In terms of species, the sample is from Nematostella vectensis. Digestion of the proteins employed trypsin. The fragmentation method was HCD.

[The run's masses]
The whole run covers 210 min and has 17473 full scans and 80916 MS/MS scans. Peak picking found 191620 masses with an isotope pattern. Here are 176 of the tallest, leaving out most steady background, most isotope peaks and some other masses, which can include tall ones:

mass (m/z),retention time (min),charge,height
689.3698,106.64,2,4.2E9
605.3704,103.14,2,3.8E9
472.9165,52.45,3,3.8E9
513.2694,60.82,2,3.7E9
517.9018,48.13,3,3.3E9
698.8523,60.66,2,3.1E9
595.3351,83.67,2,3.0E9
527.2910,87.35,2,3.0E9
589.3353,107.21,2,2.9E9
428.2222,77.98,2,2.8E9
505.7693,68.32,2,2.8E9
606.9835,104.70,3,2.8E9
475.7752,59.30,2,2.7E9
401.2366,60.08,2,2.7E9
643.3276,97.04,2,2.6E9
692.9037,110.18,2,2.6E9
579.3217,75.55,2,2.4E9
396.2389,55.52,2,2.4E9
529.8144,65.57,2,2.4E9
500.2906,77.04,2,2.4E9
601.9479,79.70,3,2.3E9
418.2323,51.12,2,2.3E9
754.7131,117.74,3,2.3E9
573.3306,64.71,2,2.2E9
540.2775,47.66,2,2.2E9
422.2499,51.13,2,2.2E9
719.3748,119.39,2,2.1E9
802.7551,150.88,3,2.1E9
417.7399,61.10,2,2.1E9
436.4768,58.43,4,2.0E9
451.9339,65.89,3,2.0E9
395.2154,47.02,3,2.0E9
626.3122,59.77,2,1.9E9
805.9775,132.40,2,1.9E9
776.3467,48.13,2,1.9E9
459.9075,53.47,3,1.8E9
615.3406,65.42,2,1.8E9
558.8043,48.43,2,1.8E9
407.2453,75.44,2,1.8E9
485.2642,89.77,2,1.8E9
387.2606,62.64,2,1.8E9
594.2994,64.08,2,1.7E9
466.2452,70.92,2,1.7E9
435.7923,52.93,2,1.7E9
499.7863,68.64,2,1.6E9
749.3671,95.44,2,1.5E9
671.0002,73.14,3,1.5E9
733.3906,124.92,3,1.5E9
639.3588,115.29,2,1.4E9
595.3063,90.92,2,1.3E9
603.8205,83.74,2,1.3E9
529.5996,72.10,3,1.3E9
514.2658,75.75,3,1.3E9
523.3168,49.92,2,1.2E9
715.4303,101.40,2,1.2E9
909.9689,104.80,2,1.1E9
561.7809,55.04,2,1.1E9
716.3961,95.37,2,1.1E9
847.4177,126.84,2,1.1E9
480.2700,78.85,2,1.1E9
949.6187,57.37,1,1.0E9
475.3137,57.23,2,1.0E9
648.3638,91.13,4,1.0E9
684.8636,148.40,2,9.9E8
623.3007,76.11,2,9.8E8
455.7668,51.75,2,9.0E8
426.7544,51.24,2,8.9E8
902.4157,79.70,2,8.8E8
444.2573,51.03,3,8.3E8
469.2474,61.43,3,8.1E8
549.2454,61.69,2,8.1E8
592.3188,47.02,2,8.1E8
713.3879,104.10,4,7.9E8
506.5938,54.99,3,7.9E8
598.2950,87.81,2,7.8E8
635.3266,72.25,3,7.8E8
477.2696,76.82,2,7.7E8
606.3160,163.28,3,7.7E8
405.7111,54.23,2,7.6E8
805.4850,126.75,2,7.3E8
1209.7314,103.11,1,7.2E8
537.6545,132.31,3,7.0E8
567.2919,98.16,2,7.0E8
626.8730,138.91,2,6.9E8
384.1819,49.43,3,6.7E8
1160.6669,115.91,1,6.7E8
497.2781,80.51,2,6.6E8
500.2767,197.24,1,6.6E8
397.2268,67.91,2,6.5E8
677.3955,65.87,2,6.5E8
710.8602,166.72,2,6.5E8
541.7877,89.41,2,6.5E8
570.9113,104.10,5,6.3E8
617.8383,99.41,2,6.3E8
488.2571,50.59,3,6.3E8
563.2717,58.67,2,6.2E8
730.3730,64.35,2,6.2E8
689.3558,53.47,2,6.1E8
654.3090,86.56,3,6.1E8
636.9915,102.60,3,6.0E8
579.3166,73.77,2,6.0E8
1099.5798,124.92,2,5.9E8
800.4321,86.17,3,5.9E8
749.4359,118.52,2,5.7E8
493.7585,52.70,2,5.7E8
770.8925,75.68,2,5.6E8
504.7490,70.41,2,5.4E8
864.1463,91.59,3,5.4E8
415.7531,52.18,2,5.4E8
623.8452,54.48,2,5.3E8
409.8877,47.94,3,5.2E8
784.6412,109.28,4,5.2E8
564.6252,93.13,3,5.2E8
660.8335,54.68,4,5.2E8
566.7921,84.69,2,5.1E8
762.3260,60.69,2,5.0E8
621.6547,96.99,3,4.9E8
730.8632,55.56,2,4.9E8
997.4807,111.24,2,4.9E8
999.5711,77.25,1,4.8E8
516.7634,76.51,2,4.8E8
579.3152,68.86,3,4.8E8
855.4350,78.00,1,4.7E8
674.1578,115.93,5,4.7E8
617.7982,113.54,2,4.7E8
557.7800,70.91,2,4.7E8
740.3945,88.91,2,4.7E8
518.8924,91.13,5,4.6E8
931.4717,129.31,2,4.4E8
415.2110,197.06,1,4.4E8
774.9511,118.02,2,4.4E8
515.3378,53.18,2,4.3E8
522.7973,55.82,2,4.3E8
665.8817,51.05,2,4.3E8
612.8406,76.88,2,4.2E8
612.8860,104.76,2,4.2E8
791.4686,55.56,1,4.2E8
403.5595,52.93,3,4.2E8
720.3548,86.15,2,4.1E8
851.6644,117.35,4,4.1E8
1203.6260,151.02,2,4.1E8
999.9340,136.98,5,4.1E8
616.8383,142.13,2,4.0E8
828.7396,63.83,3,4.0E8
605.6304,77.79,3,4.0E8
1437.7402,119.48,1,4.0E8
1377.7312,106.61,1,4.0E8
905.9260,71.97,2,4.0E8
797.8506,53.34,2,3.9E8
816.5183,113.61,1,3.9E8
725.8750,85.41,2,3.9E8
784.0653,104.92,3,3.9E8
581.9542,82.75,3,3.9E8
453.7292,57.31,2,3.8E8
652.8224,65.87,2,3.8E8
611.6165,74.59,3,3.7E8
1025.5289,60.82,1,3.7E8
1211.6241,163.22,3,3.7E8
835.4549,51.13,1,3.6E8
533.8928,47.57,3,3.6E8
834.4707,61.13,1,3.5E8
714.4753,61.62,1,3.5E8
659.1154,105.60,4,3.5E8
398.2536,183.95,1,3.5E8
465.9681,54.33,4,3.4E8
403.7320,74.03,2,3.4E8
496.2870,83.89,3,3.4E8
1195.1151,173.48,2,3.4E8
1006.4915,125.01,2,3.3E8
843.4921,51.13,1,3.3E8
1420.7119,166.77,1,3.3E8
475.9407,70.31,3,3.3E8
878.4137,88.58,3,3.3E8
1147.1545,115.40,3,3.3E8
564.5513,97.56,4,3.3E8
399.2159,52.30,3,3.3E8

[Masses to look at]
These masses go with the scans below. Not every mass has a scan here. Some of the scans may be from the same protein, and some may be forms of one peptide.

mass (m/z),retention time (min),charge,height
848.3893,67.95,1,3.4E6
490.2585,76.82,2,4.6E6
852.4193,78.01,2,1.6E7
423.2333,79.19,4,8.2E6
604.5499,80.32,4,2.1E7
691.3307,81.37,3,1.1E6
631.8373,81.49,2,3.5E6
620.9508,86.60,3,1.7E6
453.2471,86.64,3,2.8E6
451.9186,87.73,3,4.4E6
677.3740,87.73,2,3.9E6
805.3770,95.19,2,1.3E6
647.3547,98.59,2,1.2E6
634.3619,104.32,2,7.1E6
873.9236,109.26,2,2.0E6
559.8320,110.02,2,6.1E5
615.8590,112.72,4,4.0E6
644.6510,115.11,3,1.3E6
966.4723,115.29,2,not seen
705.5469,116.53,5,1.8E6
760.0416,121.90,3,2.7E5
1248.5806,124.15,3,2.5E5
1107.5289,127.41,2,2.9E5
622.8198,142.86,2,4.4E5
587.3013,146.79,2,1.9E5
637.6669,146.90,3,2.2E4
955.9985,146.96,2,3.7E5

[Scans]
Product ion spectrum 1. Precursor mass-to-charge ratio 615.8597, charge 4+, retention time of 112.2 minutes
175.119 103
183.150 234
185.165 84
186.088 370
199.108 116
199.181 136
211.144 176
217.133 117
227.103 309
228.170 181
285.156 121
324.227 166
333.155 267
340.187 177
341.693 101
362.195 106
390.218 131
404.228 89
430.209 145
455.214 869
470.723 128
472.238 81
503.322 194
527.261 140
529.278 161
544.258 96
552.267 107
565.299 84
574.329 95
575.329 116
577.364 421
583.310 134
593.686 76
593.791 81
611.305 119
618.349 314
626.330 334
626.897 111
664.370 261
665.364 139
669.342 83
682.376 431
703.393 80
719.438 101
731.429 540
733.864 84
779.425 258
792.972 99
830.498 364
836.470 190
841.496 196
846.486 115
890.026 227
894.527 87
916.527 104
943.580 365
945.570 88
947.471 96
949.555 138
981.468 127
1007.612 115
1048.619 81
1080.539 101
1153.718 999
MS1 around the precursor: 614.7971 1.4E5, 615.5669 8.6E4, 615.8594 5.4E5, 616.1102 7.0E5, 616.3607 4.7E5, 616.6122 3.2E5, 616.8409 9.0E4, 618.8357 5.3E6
Ranking:
1. VKPELDPPFGQVPLLVIDDKIK	very strong
Explained peaks: 186.09 -> GQ internal, 199.11 -> PE-CO internal, 211.14 -> b2-NH3, 227.10 -> PE internal, 228.17 -> b2, 285.16 -> GQV internal, 324.23 -> PLL internal, 333.16 -> FGQ internal, 340.19 -> PEL internal, 341.69 -> b6++, 390.22 -> b7++, 430.21 -> PFGQ internal, 455.21 -> PELD internal, 472.24 -> IDDK internal, 503.32 -> y4, 527.26 -> PPFGQ internal, 529.28 -> PFGQV internal, 552.27 -> PELDP internal, 577.36 -> y10++, 593.69 -> y16+++, 618.35 -> y5, 626.33 -> PPFGQV internal, 626.90 -> y11++, 664.37 -> b6-H2O, 682.38 -> b6, 719.44 -> y13++, 731.43 -> y6, 779.43 -> b7, 792.97 -> y14++, 830.50 -> y7, 841.50 -> y15++, 890.03 -> y16++, 943.58 -> y8, 1153.72 -> y10

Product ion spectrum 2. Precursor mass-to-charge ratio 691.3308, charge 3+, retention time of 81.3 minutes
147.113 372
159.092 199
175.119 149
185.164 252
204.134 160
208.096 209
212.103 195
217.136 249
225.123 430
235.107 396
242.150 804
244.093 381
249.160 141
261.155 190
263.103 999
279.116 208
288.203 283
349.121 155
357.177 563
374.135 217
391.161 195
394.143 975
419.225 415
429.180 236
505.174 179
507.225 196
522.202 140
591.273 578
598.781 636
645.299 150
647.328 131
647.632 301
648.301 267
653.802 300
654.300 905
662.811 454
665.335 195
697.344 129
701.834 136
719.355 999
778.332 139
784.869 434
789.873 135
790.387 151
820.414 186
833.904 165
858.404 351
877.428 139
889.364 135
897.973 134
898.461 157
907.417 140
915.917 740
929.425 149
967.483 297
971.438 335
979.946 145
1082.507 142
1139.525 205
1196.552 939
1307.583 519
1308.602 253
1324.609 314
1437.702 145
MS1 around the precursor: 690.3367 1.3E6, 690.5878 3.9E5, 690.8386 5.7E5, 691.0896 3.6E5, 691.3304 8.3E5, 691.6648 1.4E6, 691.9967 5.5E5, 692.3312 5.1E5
Ranking:
1. IQDFMIQGGDFTKGDGTGGK	very strong
Explained peaks: 147.11 -> y1, 204.13 -> y2, 225.12 -> b2-NH3, 235.11 -> DF-CO internal, 242.15 -> b2, 244.09 -> QD internal, 261.16 -> y3, 263.10 -> DF internal, 279.12 -> FM internal, 357.18 -> b3, 391.16 -> QDF internal, 394.14 -> DFM internal, 419.23 -> y5, 507.23 -> DFMI internal, 522.20 -> QDFM internal, 591.27 -> y7, 598.78 -> y13++, 653.80 -> y14-H2O++, 654.30 -> y14-NH3++, 662.81 -> y14++, 784.87 -> y16++, 820.41 -> y9, 858.40 -> y17++, 915.92 -> y18++, 967.48 -> y10, 971.44 -> y19-NH3++, 979.95 -> y19++, 1082.51 -> y11, 1139.53 -> y12, 1196.55 -> y13, 1307.58 -> y14-NH3, 1324.61 -> y14, 1437.70 -> y15

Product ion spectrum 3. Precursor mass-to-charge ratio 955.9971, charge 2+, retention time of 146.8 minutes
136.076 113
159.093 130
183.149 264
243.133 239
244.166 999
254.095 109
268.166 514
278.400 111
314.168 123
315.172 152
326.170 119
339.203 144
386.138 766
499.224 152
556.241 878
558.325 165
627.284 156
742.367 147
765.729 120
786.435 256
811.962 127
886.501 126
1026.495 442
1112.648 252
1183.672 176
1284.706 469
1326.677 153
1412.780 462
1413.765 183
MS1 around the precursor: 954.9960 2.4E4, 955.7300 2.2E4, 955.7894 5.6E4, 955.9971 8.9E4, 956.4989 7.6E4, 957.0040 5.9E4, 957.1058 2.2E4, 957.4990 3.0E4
Ranking:
1. (ac)-MDPLGATANLVDINSLPK	very strong
Explained peaks: 244.17 -> y2, 268.17 -> PLG internal, 326.17 -> DPL internal, 339.20 -> PLGA internal, 386.14 -> b3, 499.22 -> b4, 556.24 -> b5, 558.33 -> y5, 627.28 -> b6, 786.44 -> y7, 811.96 -> y16++, 1026.50 -> b10, 1183.67 -> y11, 1284.71 -> y12, 1412.78 -> y14

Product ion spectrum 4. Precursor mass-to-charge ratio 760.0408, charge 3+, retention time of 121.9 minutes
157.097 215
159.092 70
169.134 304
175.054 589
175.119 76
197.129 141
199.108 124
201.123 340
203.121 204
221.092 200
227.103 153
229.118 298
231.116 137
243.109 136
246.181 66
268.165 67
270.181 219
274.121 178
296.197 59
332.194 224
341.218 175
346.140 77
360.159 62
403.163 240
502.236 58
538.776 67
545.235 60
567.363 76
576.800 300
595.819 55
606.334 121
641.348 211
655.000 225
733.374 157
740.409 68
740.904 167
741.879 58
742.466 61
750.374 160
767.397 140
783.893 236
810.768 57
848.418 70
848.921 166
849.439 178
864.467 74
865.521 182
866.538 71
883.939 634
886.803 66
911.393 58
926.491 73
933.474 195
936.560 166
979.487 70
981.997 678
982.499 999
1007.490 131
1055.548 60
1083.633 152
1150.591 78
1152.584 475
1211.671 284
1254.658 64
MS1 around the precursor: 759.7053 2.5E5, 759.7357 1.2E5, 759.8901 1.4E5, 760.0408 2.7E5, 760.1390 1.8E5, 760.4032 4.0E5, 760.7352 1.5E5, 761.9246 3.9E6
Ranking:
1. YGVNQFSDLTPEEFKDFLK isolated at M+1	strong
Explained peaks: 221.09 -> b2, 545.24 -> b5-NH3, 576.80 -> y9++, 849.44 -> y14-H2O++, 911.39 -> b8, 926.49 -> y7, 979.49 -> y16++, 1055.55 -> y8, 1152.58 -> y9

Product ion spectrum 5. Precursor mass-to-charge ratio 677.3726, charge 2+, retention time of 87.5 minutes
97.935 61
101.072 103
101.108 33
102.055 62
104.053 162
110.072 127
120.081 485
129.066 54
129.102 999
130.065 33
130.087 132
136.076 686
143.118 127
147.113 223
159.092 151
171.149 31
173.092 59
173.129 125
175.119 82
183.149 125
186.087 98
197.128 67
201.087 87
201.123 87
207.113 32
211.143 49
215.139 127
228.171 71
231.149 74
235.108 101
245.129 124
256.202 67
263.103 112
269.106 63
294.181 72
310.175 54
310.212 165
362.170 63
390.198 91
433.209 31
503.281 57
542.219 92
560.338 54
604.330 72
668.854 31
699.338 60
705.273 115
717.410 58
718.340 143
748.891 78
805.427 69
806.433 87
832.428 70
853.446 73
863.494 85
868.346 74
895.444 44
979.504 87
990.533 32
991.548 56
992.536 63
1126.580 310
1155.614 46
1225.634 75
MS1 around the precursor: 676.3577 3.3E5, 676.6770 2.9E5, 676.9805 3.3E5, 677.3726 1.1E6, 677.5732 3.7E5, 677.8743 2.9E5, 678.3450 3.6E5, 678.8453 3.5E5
Ranking:
1. KVFFDITIGGEK	very strong
Explained peaks: 101.11 -> a1, 102.06 -> immonium E, 120.08 -> immonium F, 129.10 -> y1-H2O, 130.09 -> y1-NH3, 147.11 -> y1, 211.14 -> b2-NH3, 228.17 -> b2, 390.20 -> y4, 503.28 -> y5, 604.33 -> y6, 668.85 -> p-NH3++, 717.41 -> y7, 832.43 -> y8, 979.50 -> y9, 1126.58 -> y10, 1225.63 -> y11

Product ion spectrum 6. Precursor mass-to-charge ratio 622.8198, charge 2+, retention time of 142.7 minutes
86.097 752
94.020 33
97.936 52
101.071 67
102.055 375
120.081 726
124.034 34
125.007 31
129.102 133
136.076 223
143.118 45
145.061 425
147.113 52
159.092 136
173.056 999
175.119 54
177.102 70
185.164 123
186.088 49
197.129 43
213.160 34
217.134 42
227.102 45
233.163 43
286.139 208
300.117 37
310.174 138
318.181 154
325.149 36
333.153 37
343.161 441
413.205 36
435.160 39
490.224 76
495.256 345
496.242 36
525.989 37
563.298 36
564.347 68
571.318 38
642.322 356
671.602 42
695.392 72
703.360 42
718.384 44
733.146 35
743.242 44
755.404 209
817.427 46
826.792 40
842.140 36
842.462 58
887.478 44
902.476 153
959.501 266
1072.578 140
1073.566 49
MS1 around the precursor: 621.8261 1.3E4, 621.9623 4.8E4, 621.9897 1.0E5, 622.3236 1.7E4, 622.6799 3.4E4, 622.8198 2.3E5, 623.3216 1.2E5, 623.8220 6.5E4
Ranking:
1. (carb)-EIGFLFGQYK	strong
Explained peaks: 86.10 -> immonium L/I, 101.07 -> immonium Q, 102.06 -> immonium E, 120.08 -> immonium F, 129.10 -> y1-H2O, 136.08 -> immonium Y, 145.06 -> a1, 147.11 -> y1, 173.06 -> b1, 186.09 -> GQ internal, 286.14 -> b2, 310.17 -> y2, 318.18 -> IGF internal, 325.15 -> b3-H2O, 333.15 -> FGQ internal, 343.16 -> b3, 490.22 -> b4, 495.26 -> y4, 642.32 -> y5, 755.40 -> y6, 902.48 -> y7, 959.50 -> y8, 1072.58 -> y9

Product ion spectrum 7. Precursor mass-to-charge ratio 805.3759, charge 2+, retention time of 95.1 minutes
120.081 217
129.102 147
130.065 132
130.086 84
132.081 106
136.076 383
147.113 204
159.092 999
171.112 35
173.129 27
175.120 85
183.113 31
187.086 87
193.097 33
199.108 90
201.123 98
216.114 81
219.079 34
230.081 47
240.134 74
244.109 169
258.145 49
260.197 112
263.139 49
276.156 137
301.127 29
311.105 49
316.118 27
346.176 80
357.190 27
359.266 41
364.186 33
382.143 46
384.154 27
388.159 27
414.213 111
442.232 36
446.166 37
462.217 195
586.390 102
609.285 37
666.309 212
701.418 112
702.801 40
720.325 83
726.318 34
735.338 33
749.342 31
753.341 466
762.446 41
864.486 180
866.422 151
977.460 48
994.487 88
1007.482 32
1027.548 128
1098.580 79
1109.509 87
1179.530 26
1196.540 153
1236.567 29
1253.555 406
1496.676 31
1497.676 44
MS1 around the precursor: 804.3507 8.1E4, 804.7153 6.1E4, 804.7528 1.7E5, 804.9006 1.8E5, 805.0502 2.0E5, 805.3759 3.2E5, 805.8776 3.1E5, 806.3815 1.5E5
Ranking:
1. IGWGSDQLSGFGEEK	very strong
Explained peaks: 120.08 -> immonium F, 129.10 -> y1-H2O, 130.09 -> y1-NH3, 147.11 -> y1, 159.09 -> immonium W, 171.11 -> b2, 173.13 -> LS-CO internal, 183.11 -> LS-H2O internal, 201.12 -> LS internal, 216.11 -> GW-CO internal, 244.11 -> GW internal, 258.15 -> y2-H2O, 276.16 -> y2, 301.13 -> GWG internal, 357.19 -> b3, 388.16 -> GWGS internal, 414.21 -> b4, 446.17 -> WGSD internal, 462.22 -> y4, 609.29 -> y5, 666.31 -> y6, 720.33 -> y13++, 726.32 -> b7-H2O, 735.34 -> y7-H2O, 753.34 -> y7, 866.42 -> y8, 977.46 -> y9-NH3, 994.49 -> y9, 1109.51 -> y10, 1196.54 -> y11, 1253.56 -> y12, 1496.68 -> y14, 1497.68 -> y14 isotope

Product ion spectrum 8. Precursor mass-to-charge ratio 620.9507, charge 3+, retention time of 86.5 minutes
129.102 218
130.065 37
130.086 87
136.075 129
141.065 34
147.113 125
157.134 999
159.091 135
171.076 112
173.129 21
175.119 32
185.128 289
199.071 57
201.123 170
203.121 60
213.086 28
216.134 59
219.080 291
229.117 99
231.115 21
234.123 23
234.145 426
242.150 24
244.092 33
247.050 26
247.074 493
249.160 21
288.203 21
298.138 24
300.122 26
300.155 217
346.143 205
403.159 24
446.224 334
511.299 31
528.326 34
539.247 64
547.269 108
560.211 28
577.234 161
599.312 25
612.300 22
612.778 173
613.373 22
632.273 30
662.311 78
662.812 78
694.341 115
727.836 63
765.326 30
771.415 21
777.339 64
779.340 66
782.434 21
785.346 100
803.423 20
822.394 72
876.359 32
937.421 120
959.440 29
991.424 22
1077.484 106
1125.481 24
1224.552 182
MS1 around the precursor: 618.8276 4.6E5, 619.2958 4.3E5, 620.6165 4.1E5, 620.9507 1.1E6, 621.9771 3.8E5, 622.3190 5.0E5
Ranking: no confident match

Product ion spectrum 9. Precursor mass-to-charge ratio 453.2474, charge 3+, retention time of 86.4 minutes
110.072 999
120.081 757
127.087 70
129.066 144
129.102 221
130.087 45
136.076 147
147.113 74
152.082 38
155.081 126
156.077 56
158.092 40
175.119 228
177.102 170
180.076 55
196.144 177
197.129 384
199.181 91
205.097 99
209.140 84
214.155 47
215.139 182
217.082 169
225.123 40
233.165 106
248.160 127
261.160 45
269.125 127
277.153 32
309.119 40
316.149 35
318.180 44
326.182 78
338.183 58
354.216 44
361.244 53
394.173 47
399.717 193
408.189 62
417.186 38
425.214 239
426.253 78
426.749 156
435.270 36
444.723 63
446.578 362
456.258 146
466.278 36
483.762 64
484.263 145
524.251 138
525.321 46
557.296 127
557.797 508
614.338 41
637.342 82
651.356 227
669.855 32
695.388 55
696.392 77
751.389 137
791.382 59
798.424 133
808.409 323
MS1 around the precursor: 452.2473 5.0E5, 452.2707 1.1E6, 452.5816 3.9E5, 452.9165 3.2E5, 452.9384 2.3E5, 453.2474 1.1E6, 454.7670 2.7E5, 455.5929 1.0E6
Ranking:
1. EIGFLFGQYKR	very strong
Explained peaks: 120.08 -> immonium F, 136.08 -> immonium Y, 158.09 -> y1-NH3, 175.12 -> y1, 215.14 -> a2, 225.12 -> b2-H2O, 318.18 -> IGF internal, 326.18 -> y5++, 399.72 -> y6++, 456.26 -> y7++, 466.28 -> y3, 651.36 -> y5, 798.42 -> y6

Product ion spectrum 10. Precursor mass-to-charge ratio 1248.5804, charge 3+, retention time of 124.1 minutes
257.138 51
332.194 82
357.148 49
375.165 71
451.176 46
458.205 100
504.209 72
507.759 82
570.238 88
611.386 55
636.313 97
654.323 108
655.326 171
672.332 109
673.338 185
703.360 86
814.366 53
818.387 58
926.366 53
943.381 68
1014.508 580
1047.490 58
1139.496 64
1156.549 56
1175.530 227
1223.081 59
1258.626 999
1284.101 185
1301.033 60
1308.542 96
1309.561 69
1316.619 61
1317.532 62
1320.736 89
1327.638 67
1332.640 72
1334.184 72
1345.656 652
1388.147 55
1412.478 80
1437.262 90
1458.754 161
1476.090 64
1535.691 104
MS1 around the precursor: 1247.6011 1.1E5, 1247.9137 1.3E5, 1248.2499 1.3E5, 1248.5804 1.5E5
Ranking:
1. WSTTPVPNYEPGSN(deam)ESQSSSFLSPFPVDEEINAK isolated at M+2	moderate
2. WSTTPVPNYEPGSNESQ(deam)SSSFLSPFPVDEEINAK isolated at M+2	very weak
3. WSTTPVPNYEPGSNESQSSSFLSPFPVDEEINAK isolated at M+3	very weak
The extra dalton could be deamidation or an isotope peak.
Explained peaks, assuming the first: 332.19 -> y3, 375.17 -> b3, 458.21 -> b4-H2O, 504.21 -> PNYE internal, 507.76 -> y9++, 570.24 -> PVDEE internal, 654.32 -> b6-H2O, 655.33 -> b6-H2O isotope, 672.33 -> b6, 673.34 -> y12++, 703.36 -> y6, 818.39 -> y7, 1014.51 -> y9, 1175.53 -> b10, 1258.63 -> y11, 1284.10 -> y24++, 1327.64 -> y12-H2O, 1345.66 -> y12, 1458.75 -> y13, 1535.69 -> y28++

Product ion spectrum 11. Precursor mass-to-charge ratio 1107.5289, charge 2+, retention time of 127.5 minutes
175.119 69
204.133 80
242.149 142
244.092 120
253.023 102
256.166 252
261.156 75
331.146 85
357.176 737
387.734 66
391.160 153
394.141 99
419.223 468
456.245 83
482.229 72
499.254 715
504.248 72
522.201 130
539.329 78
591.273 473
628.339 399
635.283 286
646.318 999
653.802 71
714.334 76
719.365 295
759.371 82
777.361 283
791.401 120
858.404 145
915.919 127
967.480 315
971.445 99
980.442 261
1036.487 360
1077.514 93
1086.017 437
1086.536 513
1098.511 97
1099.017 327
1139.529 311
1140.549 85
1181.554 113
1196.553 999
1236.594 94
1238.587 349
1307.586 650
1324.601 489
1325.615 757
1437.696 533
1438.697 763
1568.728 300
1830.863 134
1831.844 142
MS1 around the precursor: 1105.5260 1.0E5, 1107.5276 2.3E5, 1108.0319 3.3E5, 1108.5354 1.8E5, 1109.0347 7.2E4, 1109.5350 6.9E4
Relative to scan 2, the neutral mass is about 142.07 Da heavier. Shared peaks include scan 2's y7, y10, y12, y13, y14, y15, y17++ and y18++. Shifted by that mass: that scan's b3 to 499.25 (b4 here).
Ranking:
1. (carb)-VIQDFMIQGGDFTKGDGTGGK	moderate
Explained peaks: 204.13 -> y2, 242.15 -> IQ internal, 244.09 -> QD internal, 256.17 -> b2, 261.16 -> y3, 357.18 -> IQD internal, 391.16 -> QDF internal, 394.14 -> DFM internal, 419.22 -> y5, 482.23 -> b4-NH3, 499.25 -> b4, 522.20 -> QDFM internal, 591.27 -> y7, 646.32 -> b5, 653.80 -> y14-H2O++, 719.37 -> y8, 777.36 -> b6, 858.40 -> y17++, 915.92 -> y18++, 967.48 -> y10, 971.45 -> y19-NH3++, 1036.49 -> y20++, 1098.51 -> p-H2O++, 1099.02 -> p-NH3++, 1139.53 -> y12, 1196.55 -> y13, 1307.59 -> y14-NH3, 1324.60 -> y14, 1325.62 -> y14 isotope, 1437.70 -> y15, 1438.70 -> y15 isotope, 1568.73 -> y16

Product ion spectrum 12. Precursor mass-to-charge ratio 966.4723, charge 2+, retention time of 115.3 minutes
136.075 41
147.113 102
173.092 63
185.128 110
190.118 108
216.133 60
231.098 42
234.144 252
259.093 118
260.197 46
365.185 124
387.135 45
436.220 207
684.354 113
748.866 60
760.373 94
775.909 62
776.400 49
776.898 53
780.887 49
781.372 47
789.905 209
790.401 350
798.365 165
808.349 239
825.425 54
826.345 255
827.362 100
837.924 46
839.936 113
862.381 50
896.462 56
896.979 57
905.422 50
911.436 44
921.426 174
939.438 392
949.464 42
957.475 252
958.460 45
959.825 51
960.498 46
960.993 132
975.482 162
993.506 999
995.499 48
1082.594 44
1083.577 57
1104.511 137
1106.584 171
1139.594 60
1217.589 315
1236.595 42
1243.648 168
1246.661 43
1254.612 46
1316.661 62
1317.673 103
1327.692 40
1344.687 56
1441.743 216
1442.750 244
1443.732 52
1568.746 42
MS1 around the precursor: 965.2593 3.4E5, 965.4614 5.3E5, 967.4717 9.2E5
Ranking:
1. EELDTTHIPAFLEAMSK	very strong
Explained peaks: 147.11 -> y1, 216.13 -> y2-H2O, 231.10 -> a2, 234.14 -> y2, 259.09 -> b2, 365.19 -> y3, 436.22 -> y4, 684.35 -> b12++, 748.87 -> b13++, 780.89 -> y14++, 798.37 -> a7, 808.35 -> b7-H2O, 825.43 -> y7, 826.35 -> b7, 896.46 -> y8, 921.43 -> b8-H2O, 939.44 -> b8, 957.48 -> p-H2O++, 975.48 -> y9-H2O, 993.51 -> y9, 1106.58 -> y10, 1236.60 -> b11-H2O, 1243.65 -> y11, 1254.61 -> b11, 1344.69 -> y12

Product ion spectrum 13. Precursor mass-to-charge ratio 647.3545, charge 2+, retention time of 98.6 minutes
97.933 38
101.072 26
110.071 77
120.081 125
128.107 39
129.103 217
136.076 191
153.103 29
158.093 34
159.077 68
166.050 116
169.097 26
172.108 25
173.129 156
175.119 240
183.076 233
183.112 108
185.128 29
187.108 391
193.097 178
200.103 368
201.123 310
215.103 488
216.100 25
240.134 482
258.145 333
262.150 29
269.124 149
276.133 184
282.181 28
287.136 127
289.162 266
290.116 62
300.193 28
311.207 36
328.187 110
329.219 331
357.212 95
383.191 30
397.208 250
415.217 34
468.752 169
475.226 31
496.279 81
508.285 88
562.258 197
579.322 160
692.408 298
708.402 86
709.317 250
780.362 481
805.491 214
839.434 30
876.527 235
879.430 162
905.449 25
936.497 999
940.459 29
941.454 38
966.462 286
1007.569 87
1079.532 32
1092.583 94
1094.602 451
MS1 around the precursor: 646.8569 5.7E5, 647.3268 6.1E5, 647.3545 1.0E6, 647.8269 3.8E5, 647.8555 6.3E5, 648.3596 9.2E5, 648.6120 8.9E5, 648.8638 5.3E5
Ranking:
1. AQSMAILAYVAR	very strong
Explained peaks: 101.07 -> immonium Q, 136.08 -> immonium Y, 158.09 -> y1-NH3, 172.11 -> a2, 175.12 -> y1, 183.08 -> b2-NH3, 200.10 -> b2, 269.12 -> b3-H2O, 287.14 -> b3, 290.12 -> SMA internal, 508.29 -> y4, 579.32 -> y5, 692.41 -> y6, 805.49 -> y7, 876.53 -> y8, 1007.57 -> y9, 1094.60 -> y10

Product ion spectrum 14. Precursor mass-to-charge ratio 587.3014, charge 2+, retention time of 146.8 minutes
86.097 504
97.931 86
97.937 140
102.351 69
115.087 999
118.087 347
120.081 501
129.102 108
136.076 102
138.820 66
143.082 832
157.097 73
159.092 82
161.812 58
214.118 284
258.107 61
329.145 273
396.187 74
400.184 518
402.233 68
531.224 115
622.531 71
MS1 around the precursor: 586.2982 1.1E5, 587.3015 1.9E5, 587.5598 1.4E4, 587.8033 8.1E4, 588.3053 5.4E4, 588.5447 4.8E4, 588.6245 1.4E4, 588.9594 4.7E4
Ranking:
1. (carb)-VADAMLQQGVV	strong
Explained peaks: 86.10 -> immonium L/I, 115.09 -> a1, 118.09 -> y1, 129.10 -> GV-CO internal, 143.08 -> b1, 157.10 -> GV internal, 214.12 -> b2, 258.11 -> ADA internal, 329.15 -> b3, 400.18 -> b4, 402.23 -> y4, 531.22 -> b5

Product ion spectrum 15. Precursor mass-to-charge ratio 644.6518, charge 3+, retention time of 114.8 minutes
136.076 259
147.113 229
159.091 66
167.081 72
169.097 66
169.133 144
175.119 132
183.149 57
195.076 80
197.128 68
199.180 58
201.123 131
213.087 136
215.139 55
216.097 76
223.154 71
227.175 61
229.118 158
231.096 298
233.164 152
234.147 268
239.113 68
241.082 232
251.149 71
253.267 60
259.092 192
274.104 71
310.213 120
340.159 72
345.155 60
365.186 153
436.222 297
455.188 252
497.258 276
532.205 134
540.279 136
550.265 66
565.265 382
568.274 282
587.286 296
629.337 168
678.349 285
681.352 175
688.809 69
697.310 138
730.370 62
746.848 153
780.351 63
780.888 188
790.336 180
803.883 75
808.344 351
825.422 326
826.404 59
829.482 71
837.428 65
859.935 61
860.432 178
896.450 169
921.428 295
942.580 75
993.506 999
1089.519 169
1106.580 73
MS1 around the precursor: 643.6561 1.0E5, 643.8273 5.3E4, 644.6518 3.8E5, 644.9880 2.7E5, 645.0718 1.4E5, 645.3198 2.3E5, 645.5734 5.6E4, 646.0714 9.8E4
The same neutral mass as scan 12, at another charge and at about the same time. Recurring here: scan 12's y2, y3, y4, y7, y8, y9, y10 and y14++.
Ranking:
1. EELDTTHIPAFLEAMSK	very strong
Explained peaks: 147.11 -> y1, 169.10 -> PA internal, 201.12 -> LD-CO internal, 223.15 -> HI-CO internal, 229.12 -> LD internal, 231.10 -> a2, 234.15 -> y2, 239.11 -> TH internal, 241.08 -> b2-H2O, 251.15 -> HI internal, 259.09 -> b2, 340.16 -> TTH internal, 365.19 -> y3, 436.22 -> y4, 455.19 -> DTTH internal, 497.26 -> y9++, 565.27 -> y5, 678.35 -> y6, 780.89 -> y14++, 808.34 -> b7-H2O, 825.42 -> y7, 837.43 -> y15++, 896.45 -> y8, 921.43 -> b8-H2O, 993.51 -> y9, 1089.52 -> b10-H2O, 1106.58 -> y10

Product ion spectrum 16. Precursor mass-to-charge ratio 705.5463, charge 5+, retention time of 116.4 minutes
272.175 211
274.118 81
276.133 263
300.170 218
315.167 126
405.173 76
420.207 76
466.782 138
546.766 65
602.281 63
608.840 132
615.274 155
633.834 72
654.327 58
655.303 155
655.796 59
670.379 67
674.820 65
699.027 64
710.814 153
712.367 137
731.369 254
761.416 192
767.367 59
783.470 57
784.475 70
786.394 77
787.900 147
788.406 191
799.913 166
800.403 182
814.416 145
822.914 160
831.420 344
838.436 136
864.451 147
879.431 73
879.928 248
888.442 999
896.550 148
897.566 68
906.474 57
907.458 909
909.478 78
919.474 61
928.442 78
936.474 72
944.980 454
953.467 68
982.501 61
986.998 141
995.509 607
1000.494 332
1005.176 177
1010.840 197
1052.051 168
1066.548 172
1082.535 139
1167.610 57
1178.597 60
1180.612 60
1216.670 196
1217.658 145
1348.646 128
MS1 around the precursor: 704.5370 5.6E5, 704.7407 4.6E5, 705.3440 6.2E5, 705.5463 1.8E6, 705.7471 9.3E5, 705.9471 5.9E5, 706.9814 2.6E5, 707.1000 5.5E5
Ranking: not identified

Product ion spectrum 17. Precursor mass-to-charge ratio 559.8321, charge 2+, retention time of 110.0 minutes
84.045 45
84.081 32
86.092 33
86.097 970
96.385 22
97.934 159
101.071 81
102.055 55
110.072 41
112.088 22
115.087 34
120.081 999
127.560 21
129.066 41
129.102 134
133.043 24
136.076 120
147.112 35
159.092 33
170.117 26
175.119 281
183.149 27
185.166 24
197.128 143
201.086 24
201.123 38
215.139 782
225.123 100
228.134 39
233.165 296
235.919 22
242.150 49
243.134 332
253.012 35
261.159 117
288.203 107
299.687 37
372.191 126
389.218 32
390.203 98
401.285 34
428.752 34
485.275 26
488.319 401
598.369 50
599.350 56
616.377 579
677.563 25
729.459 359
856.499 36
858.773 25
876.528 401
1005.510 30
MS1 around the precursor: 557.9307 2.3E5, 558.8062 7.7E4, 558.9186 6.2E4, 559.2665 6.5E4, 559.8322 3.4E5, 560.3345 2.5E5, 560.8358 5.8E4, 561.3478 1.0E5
Ranking:
1. EIFLQSLIR	very strong
Explained peaks: 84.05 -> immonium E-H2O, 86.10 -> immonium L/I, 101.07 -> immonium Q, 102.06 -> a1, 112.09 -> immonium R-NH3, 120.08 -> immonium F, 175.12 -> y1, 201.12 -> SL internal, 215.14 -> a2, 225.12 -> b2-H2O, 233.17 -> IF-CO internal, 242.15 -> LQ internal, 243.13 -> b2, 261.16 -> IF internal, 288.20 -> y2, 299.69 -> y5-H2O++, 372.19 -> b3-H2O, 389.22 -> FLQ internal, 390.20 -> b3, 401.29 -> y3, 485.28 -> b4-H2O, 488.32 -> y4, 598.37 -> y5-H2O, 599.35 -> y5-NH3, 616.38 -> y5, 729.46 -> y6, 876.53 -> y7

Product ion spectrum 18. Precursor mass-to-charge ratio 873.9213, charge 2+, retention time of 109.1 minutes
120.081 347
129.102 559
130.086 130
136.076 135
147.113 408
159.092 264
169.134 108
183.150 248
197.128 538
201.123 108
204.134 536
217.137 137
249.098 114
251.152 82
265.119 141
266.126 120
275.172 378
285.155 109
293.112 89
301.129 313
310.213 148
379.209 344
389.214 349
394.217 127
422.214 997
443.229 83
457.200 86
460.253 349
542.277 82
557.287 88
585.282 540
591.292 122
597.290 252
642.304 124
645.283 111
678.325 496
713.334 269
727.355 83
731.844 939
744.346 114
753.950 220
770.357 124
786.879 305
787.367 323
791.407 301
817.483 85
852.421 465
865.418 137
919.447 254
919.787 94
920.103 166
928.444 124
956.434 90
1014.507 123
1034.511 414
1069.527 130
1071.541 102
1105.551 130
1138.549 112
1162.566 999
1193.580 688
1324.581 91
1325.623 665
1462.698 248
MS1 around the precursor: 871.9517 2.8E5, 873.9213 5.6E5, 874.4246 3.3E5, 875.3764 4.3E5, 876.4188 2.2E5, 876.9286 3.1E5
Ranking:
1. (carb)-LQHYGAGWLSMANAGK	strong
Explained peaks: 129.10 -> a1, 130.09 -> y1-NH3, 136.08 -> immonium Y, 147.11 -> y1, 159.09 -> immonium W, 201.12 -> LS internal, 204.13 -> y2, 266.13 -> QH internal, 275.17 -> y3, 285.16 -> b2, 301.13 -> HY internal, 389.21 -> y4, 394.22 -> a3, 422.21 -> b3, 443.23 -> y5-NH3, 460.25 -> y5, 557.29 -> a4, 585.28 -> b4, 591.29 -> y6, 642.30 -> b5, 678.33 -> y7, 713.33 -> b6, 731.84 -> y14++, 770.36 -> b7, 786.88 -> y15-H2O++, 787.37 -> y15-NH3++, 791.41 -> y8, 865.42 -> p-NH3++, 928.44 -> a8, 956.43 -> b8, 1034.51 -> y10, 1069.53 -> b9, 1105.55 -> y11, 1138.55 -> b10-H2O, 1162.57 -> y12, 1325.62 -> y13, 1462.70 -> y14

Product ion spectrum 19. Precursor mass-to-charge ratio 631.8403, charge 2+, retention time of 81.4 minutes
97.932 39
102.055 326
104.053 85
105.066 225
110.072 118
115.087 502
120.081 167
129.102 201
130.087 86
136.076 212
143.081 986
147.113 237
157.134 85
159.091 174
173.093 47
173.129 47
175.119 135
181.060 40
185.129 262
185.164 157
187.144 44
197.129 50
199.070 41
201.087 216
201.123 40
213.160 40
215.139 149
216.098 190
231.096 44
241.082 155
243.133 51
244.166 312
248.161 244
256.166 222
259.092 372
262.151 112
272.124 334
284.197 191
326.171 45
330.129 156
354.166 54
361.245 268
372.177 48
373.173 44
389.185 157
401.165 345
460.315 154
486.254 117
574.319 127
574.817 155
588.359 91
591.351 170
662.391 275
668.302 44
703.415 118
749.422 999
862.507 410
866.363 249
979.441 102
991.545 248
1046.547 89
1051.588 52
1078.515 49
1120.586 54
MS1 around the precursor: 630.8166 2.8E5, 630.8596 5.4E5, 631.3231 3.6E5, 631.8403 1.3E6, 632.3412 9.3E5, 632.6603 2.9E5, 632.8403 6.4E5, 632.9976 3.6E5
Ranking: unidentified

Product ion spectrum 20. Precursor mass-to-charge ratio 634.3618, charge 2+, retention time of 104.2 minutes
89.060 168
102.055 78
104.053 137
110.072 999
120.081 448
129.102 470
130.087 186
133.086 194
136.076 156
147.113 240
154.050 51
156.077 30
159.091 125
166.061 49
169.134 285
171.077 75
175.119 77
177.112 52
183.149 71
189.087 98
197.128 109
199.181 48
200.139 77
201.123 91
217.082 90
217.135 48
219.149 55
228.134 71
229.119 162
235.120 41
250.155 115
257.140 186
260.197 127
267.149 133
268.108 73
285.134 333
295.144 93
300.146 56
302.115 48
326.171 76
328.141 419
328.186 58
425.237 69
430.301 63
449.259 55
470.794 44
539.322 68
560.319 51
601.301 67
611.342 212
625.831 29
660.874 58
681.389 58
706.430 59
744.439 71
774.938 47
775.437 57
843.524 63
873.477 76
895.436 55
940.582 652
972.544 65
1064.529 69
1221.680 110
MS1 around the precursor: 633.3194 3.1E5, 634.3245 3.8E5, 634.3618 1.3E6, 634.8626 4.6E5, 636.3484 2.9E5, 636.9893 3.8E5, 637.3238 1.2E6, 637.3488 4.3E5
Ranking:
1. (carb)-FHPSVNLGILK	strong
Explained peaks: 110.07 -> immonium H, 120.08 -> immonium F, 129.10 -> y1-H2O, 130.09 -> y1-NH3, 147.11 -> y1, 260.20 -> y2, 300.15 -> a2, 328.14 -> b2, 430.30 -> y4, 470.79 -> y9++, 539.32 -> y10++, 843.52 -> y8, 895.44 -> b8, 940.58 -> y9

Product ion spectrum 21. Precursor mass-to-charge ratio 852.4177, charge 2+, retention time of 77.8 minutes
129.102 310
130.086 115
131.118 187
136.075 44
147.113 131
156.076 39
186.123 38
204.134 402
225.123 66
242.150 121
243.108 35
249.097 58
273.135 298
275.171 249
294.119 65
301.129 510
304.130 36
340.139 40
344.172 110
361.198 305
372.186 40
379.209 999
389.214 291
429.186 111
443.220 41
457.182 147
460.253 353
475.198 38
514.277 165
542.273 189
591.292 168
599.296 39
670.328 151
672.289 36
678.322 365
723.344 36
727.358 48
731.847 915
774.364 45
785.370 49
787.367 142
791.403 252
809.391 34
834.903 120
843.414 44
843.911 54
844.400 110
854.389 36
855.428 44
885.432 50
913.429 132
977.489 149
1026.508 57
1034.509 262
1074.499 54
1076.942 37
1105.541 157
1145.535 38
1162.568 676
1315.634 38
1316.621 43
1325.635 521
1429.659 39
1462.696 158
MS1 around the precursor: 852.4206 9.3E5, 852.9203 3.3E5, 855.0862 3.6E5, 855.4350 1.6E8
Compared with scan 18, the neutral mass is about 43.01 Da lighter. The peaks in common include that scan's y7, y8, y10, y11, y12, y13, y14 and y14++. Moved by the same mass: scan 18's b2 to 242.15, b3 to 379.21, b4 to 542.27, b5 to 599.30, b6 to 670.33.
Ranking:
1. LQHYGAGWLSMANAGK	very strong
Explained peaks: 129.10 -> y1-H2O, 130.09 -> y1-NH3, 136.08 -> immonium Y, 147.11 -> y1, 186.12 -> y2-H2O, 204.13 -> y2, 225.12 -> b2-NH3, 242.15 -> b2, 243.11 -> NAG internal, 273.14 -> HY-CO internal, 275.17 -> y3, 301.13 -> HY internal, 361.20 -> b3-H2O, 372.19 -> y4-NH3, 379.21 -> b3, 389.21 -> y4, 429.19 -> QHY internal, 443.22 -> y5-NH3, 460.25 -> y5, 514.28 -> a4, 542.27 -> b4, 591.29 -> y6, 599.30 -> b5, 670.33 -> b6, 678.32 -> y7, 723.34 -> y14-NH3++, 727.36 -> b7, 731.85 -> y14++, 787.37 -> y15-NH3++, 791.40 -> y8, 843.41 -> p-H2O++, 843.91 -> p-NH3++, 885.43 -> a8, 913.43 -> b8, 977.49 -> y9, 1026.51 -> b9, 1034.51 -> y10, 1105.54 -> y11, 1145.54 -> y12-NH3, 1162.57 -> y12, 1315.63 -> b12, 1325.64 -> y13, 1429.66 -> b13, 1462.70 -> y14

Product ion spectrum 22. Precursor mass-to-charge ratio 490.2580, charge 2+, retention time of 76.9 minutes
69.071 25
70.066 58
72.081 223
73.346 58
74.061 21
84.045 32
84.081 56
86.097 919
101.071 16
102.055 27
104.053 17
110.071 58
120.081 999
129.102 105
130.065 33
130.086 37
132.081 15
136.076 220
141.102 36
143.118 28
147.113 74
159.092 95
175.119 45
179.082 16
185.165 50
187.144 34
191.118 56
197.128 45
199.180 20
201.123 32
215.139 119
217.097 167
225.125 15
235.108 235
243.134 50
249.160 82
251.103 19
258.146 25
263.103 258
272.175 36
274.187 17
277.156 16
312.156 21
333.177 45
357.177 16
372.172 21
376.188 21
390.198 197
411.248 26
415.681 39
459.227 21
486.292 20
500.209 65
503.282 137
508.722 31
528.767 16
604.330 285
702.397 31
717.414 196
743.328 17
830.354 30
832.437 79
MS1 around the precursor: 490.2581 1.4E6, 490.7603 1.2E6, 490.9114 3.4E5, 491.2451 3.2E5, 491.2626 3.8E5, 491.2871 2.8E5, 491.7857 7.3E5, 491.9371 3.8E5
Relative to scan 5, the neutral mass is about 374.23 Da lighter. The peaks in common include scan 5's y1, y4, y5, y6, y7 and y8.
Ranking:
1. FDITIGGEK	very strong
Explained peaks: 74.06 -> immonium T, 84.05 -> immonium E-H2O, 84.08 -> immonium K-NH3, 86.10 -> immonium L/I, 102.06 -> immonium E, 120.08 -> immonium F, 129.10 -> y1-H2O, 130.09 -> y1-NH3, 147.11 -> y1, 187.14 -> IT-CO internal, 197.13 -> IT-H2O internal, 215.14 -> IT internal, 235.11 -> a2, 258.15 -> y2-H2O, 263.10 -> b2, 333.18 -> y3, 357.18 -> IGGE internal, 376.19 -> b3, 390.20 -> y4, 459.23 -> b4-H2O, 503.28 -> y5, 604.33 -> y6, 717.41 -> y7, 832.44 -> y8

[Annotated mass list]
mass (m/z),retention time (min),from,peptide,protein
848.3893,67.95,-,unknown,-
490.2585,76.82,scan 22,FDITIGGEK,Peptidyl-prolyl cis-trans isomerase (A7SNV5)
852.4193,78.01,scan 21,LQHYGAGWLSMANAGK,Peptidyl-prolyl cis-trans isomerase (A7SNV5)
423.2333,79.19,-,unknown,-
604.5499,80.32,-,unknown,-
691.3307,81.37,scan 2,IQDFMIQGGDFTKGDGTGGK,Peptidyl-prolyl cis-trans isomerase (A7SNV5)
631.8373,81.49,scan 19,unknown,-
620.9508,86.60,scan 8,unknown,-
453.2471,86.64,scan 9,EIGFLFGQYKR,Glutamate dehydrogenase (A7SE06)
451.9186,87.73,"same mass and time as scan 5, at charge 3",KVFFDITIGGEK,Peptidyl-prolyl cis-trans isomerase (A7SNV5)
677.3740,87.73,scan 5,KVFFDITIGGEK,Peptidyl-prolyl cis-trans isomerase (A7SNV5)
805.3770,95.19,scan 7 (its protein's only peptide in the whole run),IGWGSDQLSGFGEEK,Immediate early response 3-interacting protein 1 (A7RSE3) (rests on one peptide)
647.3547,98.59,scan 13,AQSMAILAYVAR,Glutathione transferase (A7SCI4)
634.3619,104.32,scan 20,(carb)-FHPSVNLGILK,Glutamate dehydrogenase (A7SE06)
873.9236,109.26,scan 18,(carb)-LQHYGAGWLSMANAGK,Peptidyl-prolyl cis-trans isomerase (A7SNV5)
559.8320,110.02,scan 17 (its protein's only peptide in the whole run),EIFLQSLIR,Cathepsin propeptide inhibitor domain-containing protein (A7TC64) (rests on one peptide)
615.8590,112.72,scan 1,VKPELDPPFGQVPLLVIDDKIK,Glutathione transferase (A7SCI4)
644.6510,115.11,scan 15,EELDTTHIPAFLEAMSK,Glutathione transferase (A7SCI4)
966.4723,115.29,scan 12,EELDTTHIPAFLEAMSK,Glutathione transferase (A7SCI4)
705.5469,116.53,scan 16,unknown,-
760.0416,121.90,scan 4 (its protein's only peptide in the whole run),YGVNQFSDLTPEEFKDFLK isolated at M+1,Cathepsin propeptide inhibitor domain-containing protein (A7TC64) (rests on one peptide)
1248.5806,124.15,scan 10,WSTTPVPNYEPGSN(deam)ESQSSSFLSPFPVDEEINAK isolated at M+2 (uncertain),gdap2
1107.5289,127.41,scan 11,(carb)-VIQDFMIQGGDFTKGDGTGGK (uncertain),"Peptidyl-prolyl cis-trans isomerase (A7SNV5), if the peptide is right"
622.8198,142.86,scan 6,(carb)-EIGFLFGQYK,Glutamate dehydrogenase (A7SE06)
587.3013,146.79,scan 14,(carb)-VADAMLQQGVV,Glutamate dehydrogenase (A7SE06)
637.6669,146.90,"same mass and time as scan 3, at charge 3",(ac)-MDPLGATANLVDINSLPK,gdap2
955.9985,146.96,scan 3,(ac)-MDPLGATANLVDINSLPK,gdap2

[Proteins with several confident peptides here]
- Scans 1, 12, 13 and 15: 3 peptides of Glutathione transferase (NEMVEDRAFT_v1g113255, A7SCI4). These scans cover residues 43-64, 66-77 and 124-140 of its 205 residues.
- Scans 2, 5, 18, 21 and 22: 4 peptides of Peptidyl-prolyl cis-trans isomerase (NEMVEDRAFT_v1g191841, A7SNV5). These scans cover residues 28-39, 80-99 and 113-128 of its 203 residues. Scan 11 may belong here too.
- Scans 3 and 10: 2 peptides of Protein GDAP2 homolog (gdap2, A7T167). These scans cover residues 1-52 of its 502 residues.
- Scans 4 and 17: 2 peptides of Cathepsin propeptide inhibitor domain-containing protein (NEMVEDRAFT_v1g225096, A7TC64). These scans cover residues 56-64 and 81-99 of its 218 residues.
- Scans 6, 9, 14 and 20: 4 peptides of Glutamate dehydrogenase (NEMVEDRAFT_v1g169502, A7SE06). These scans cover residues 98-108, 176-186 and 439-449 of its 449 residues.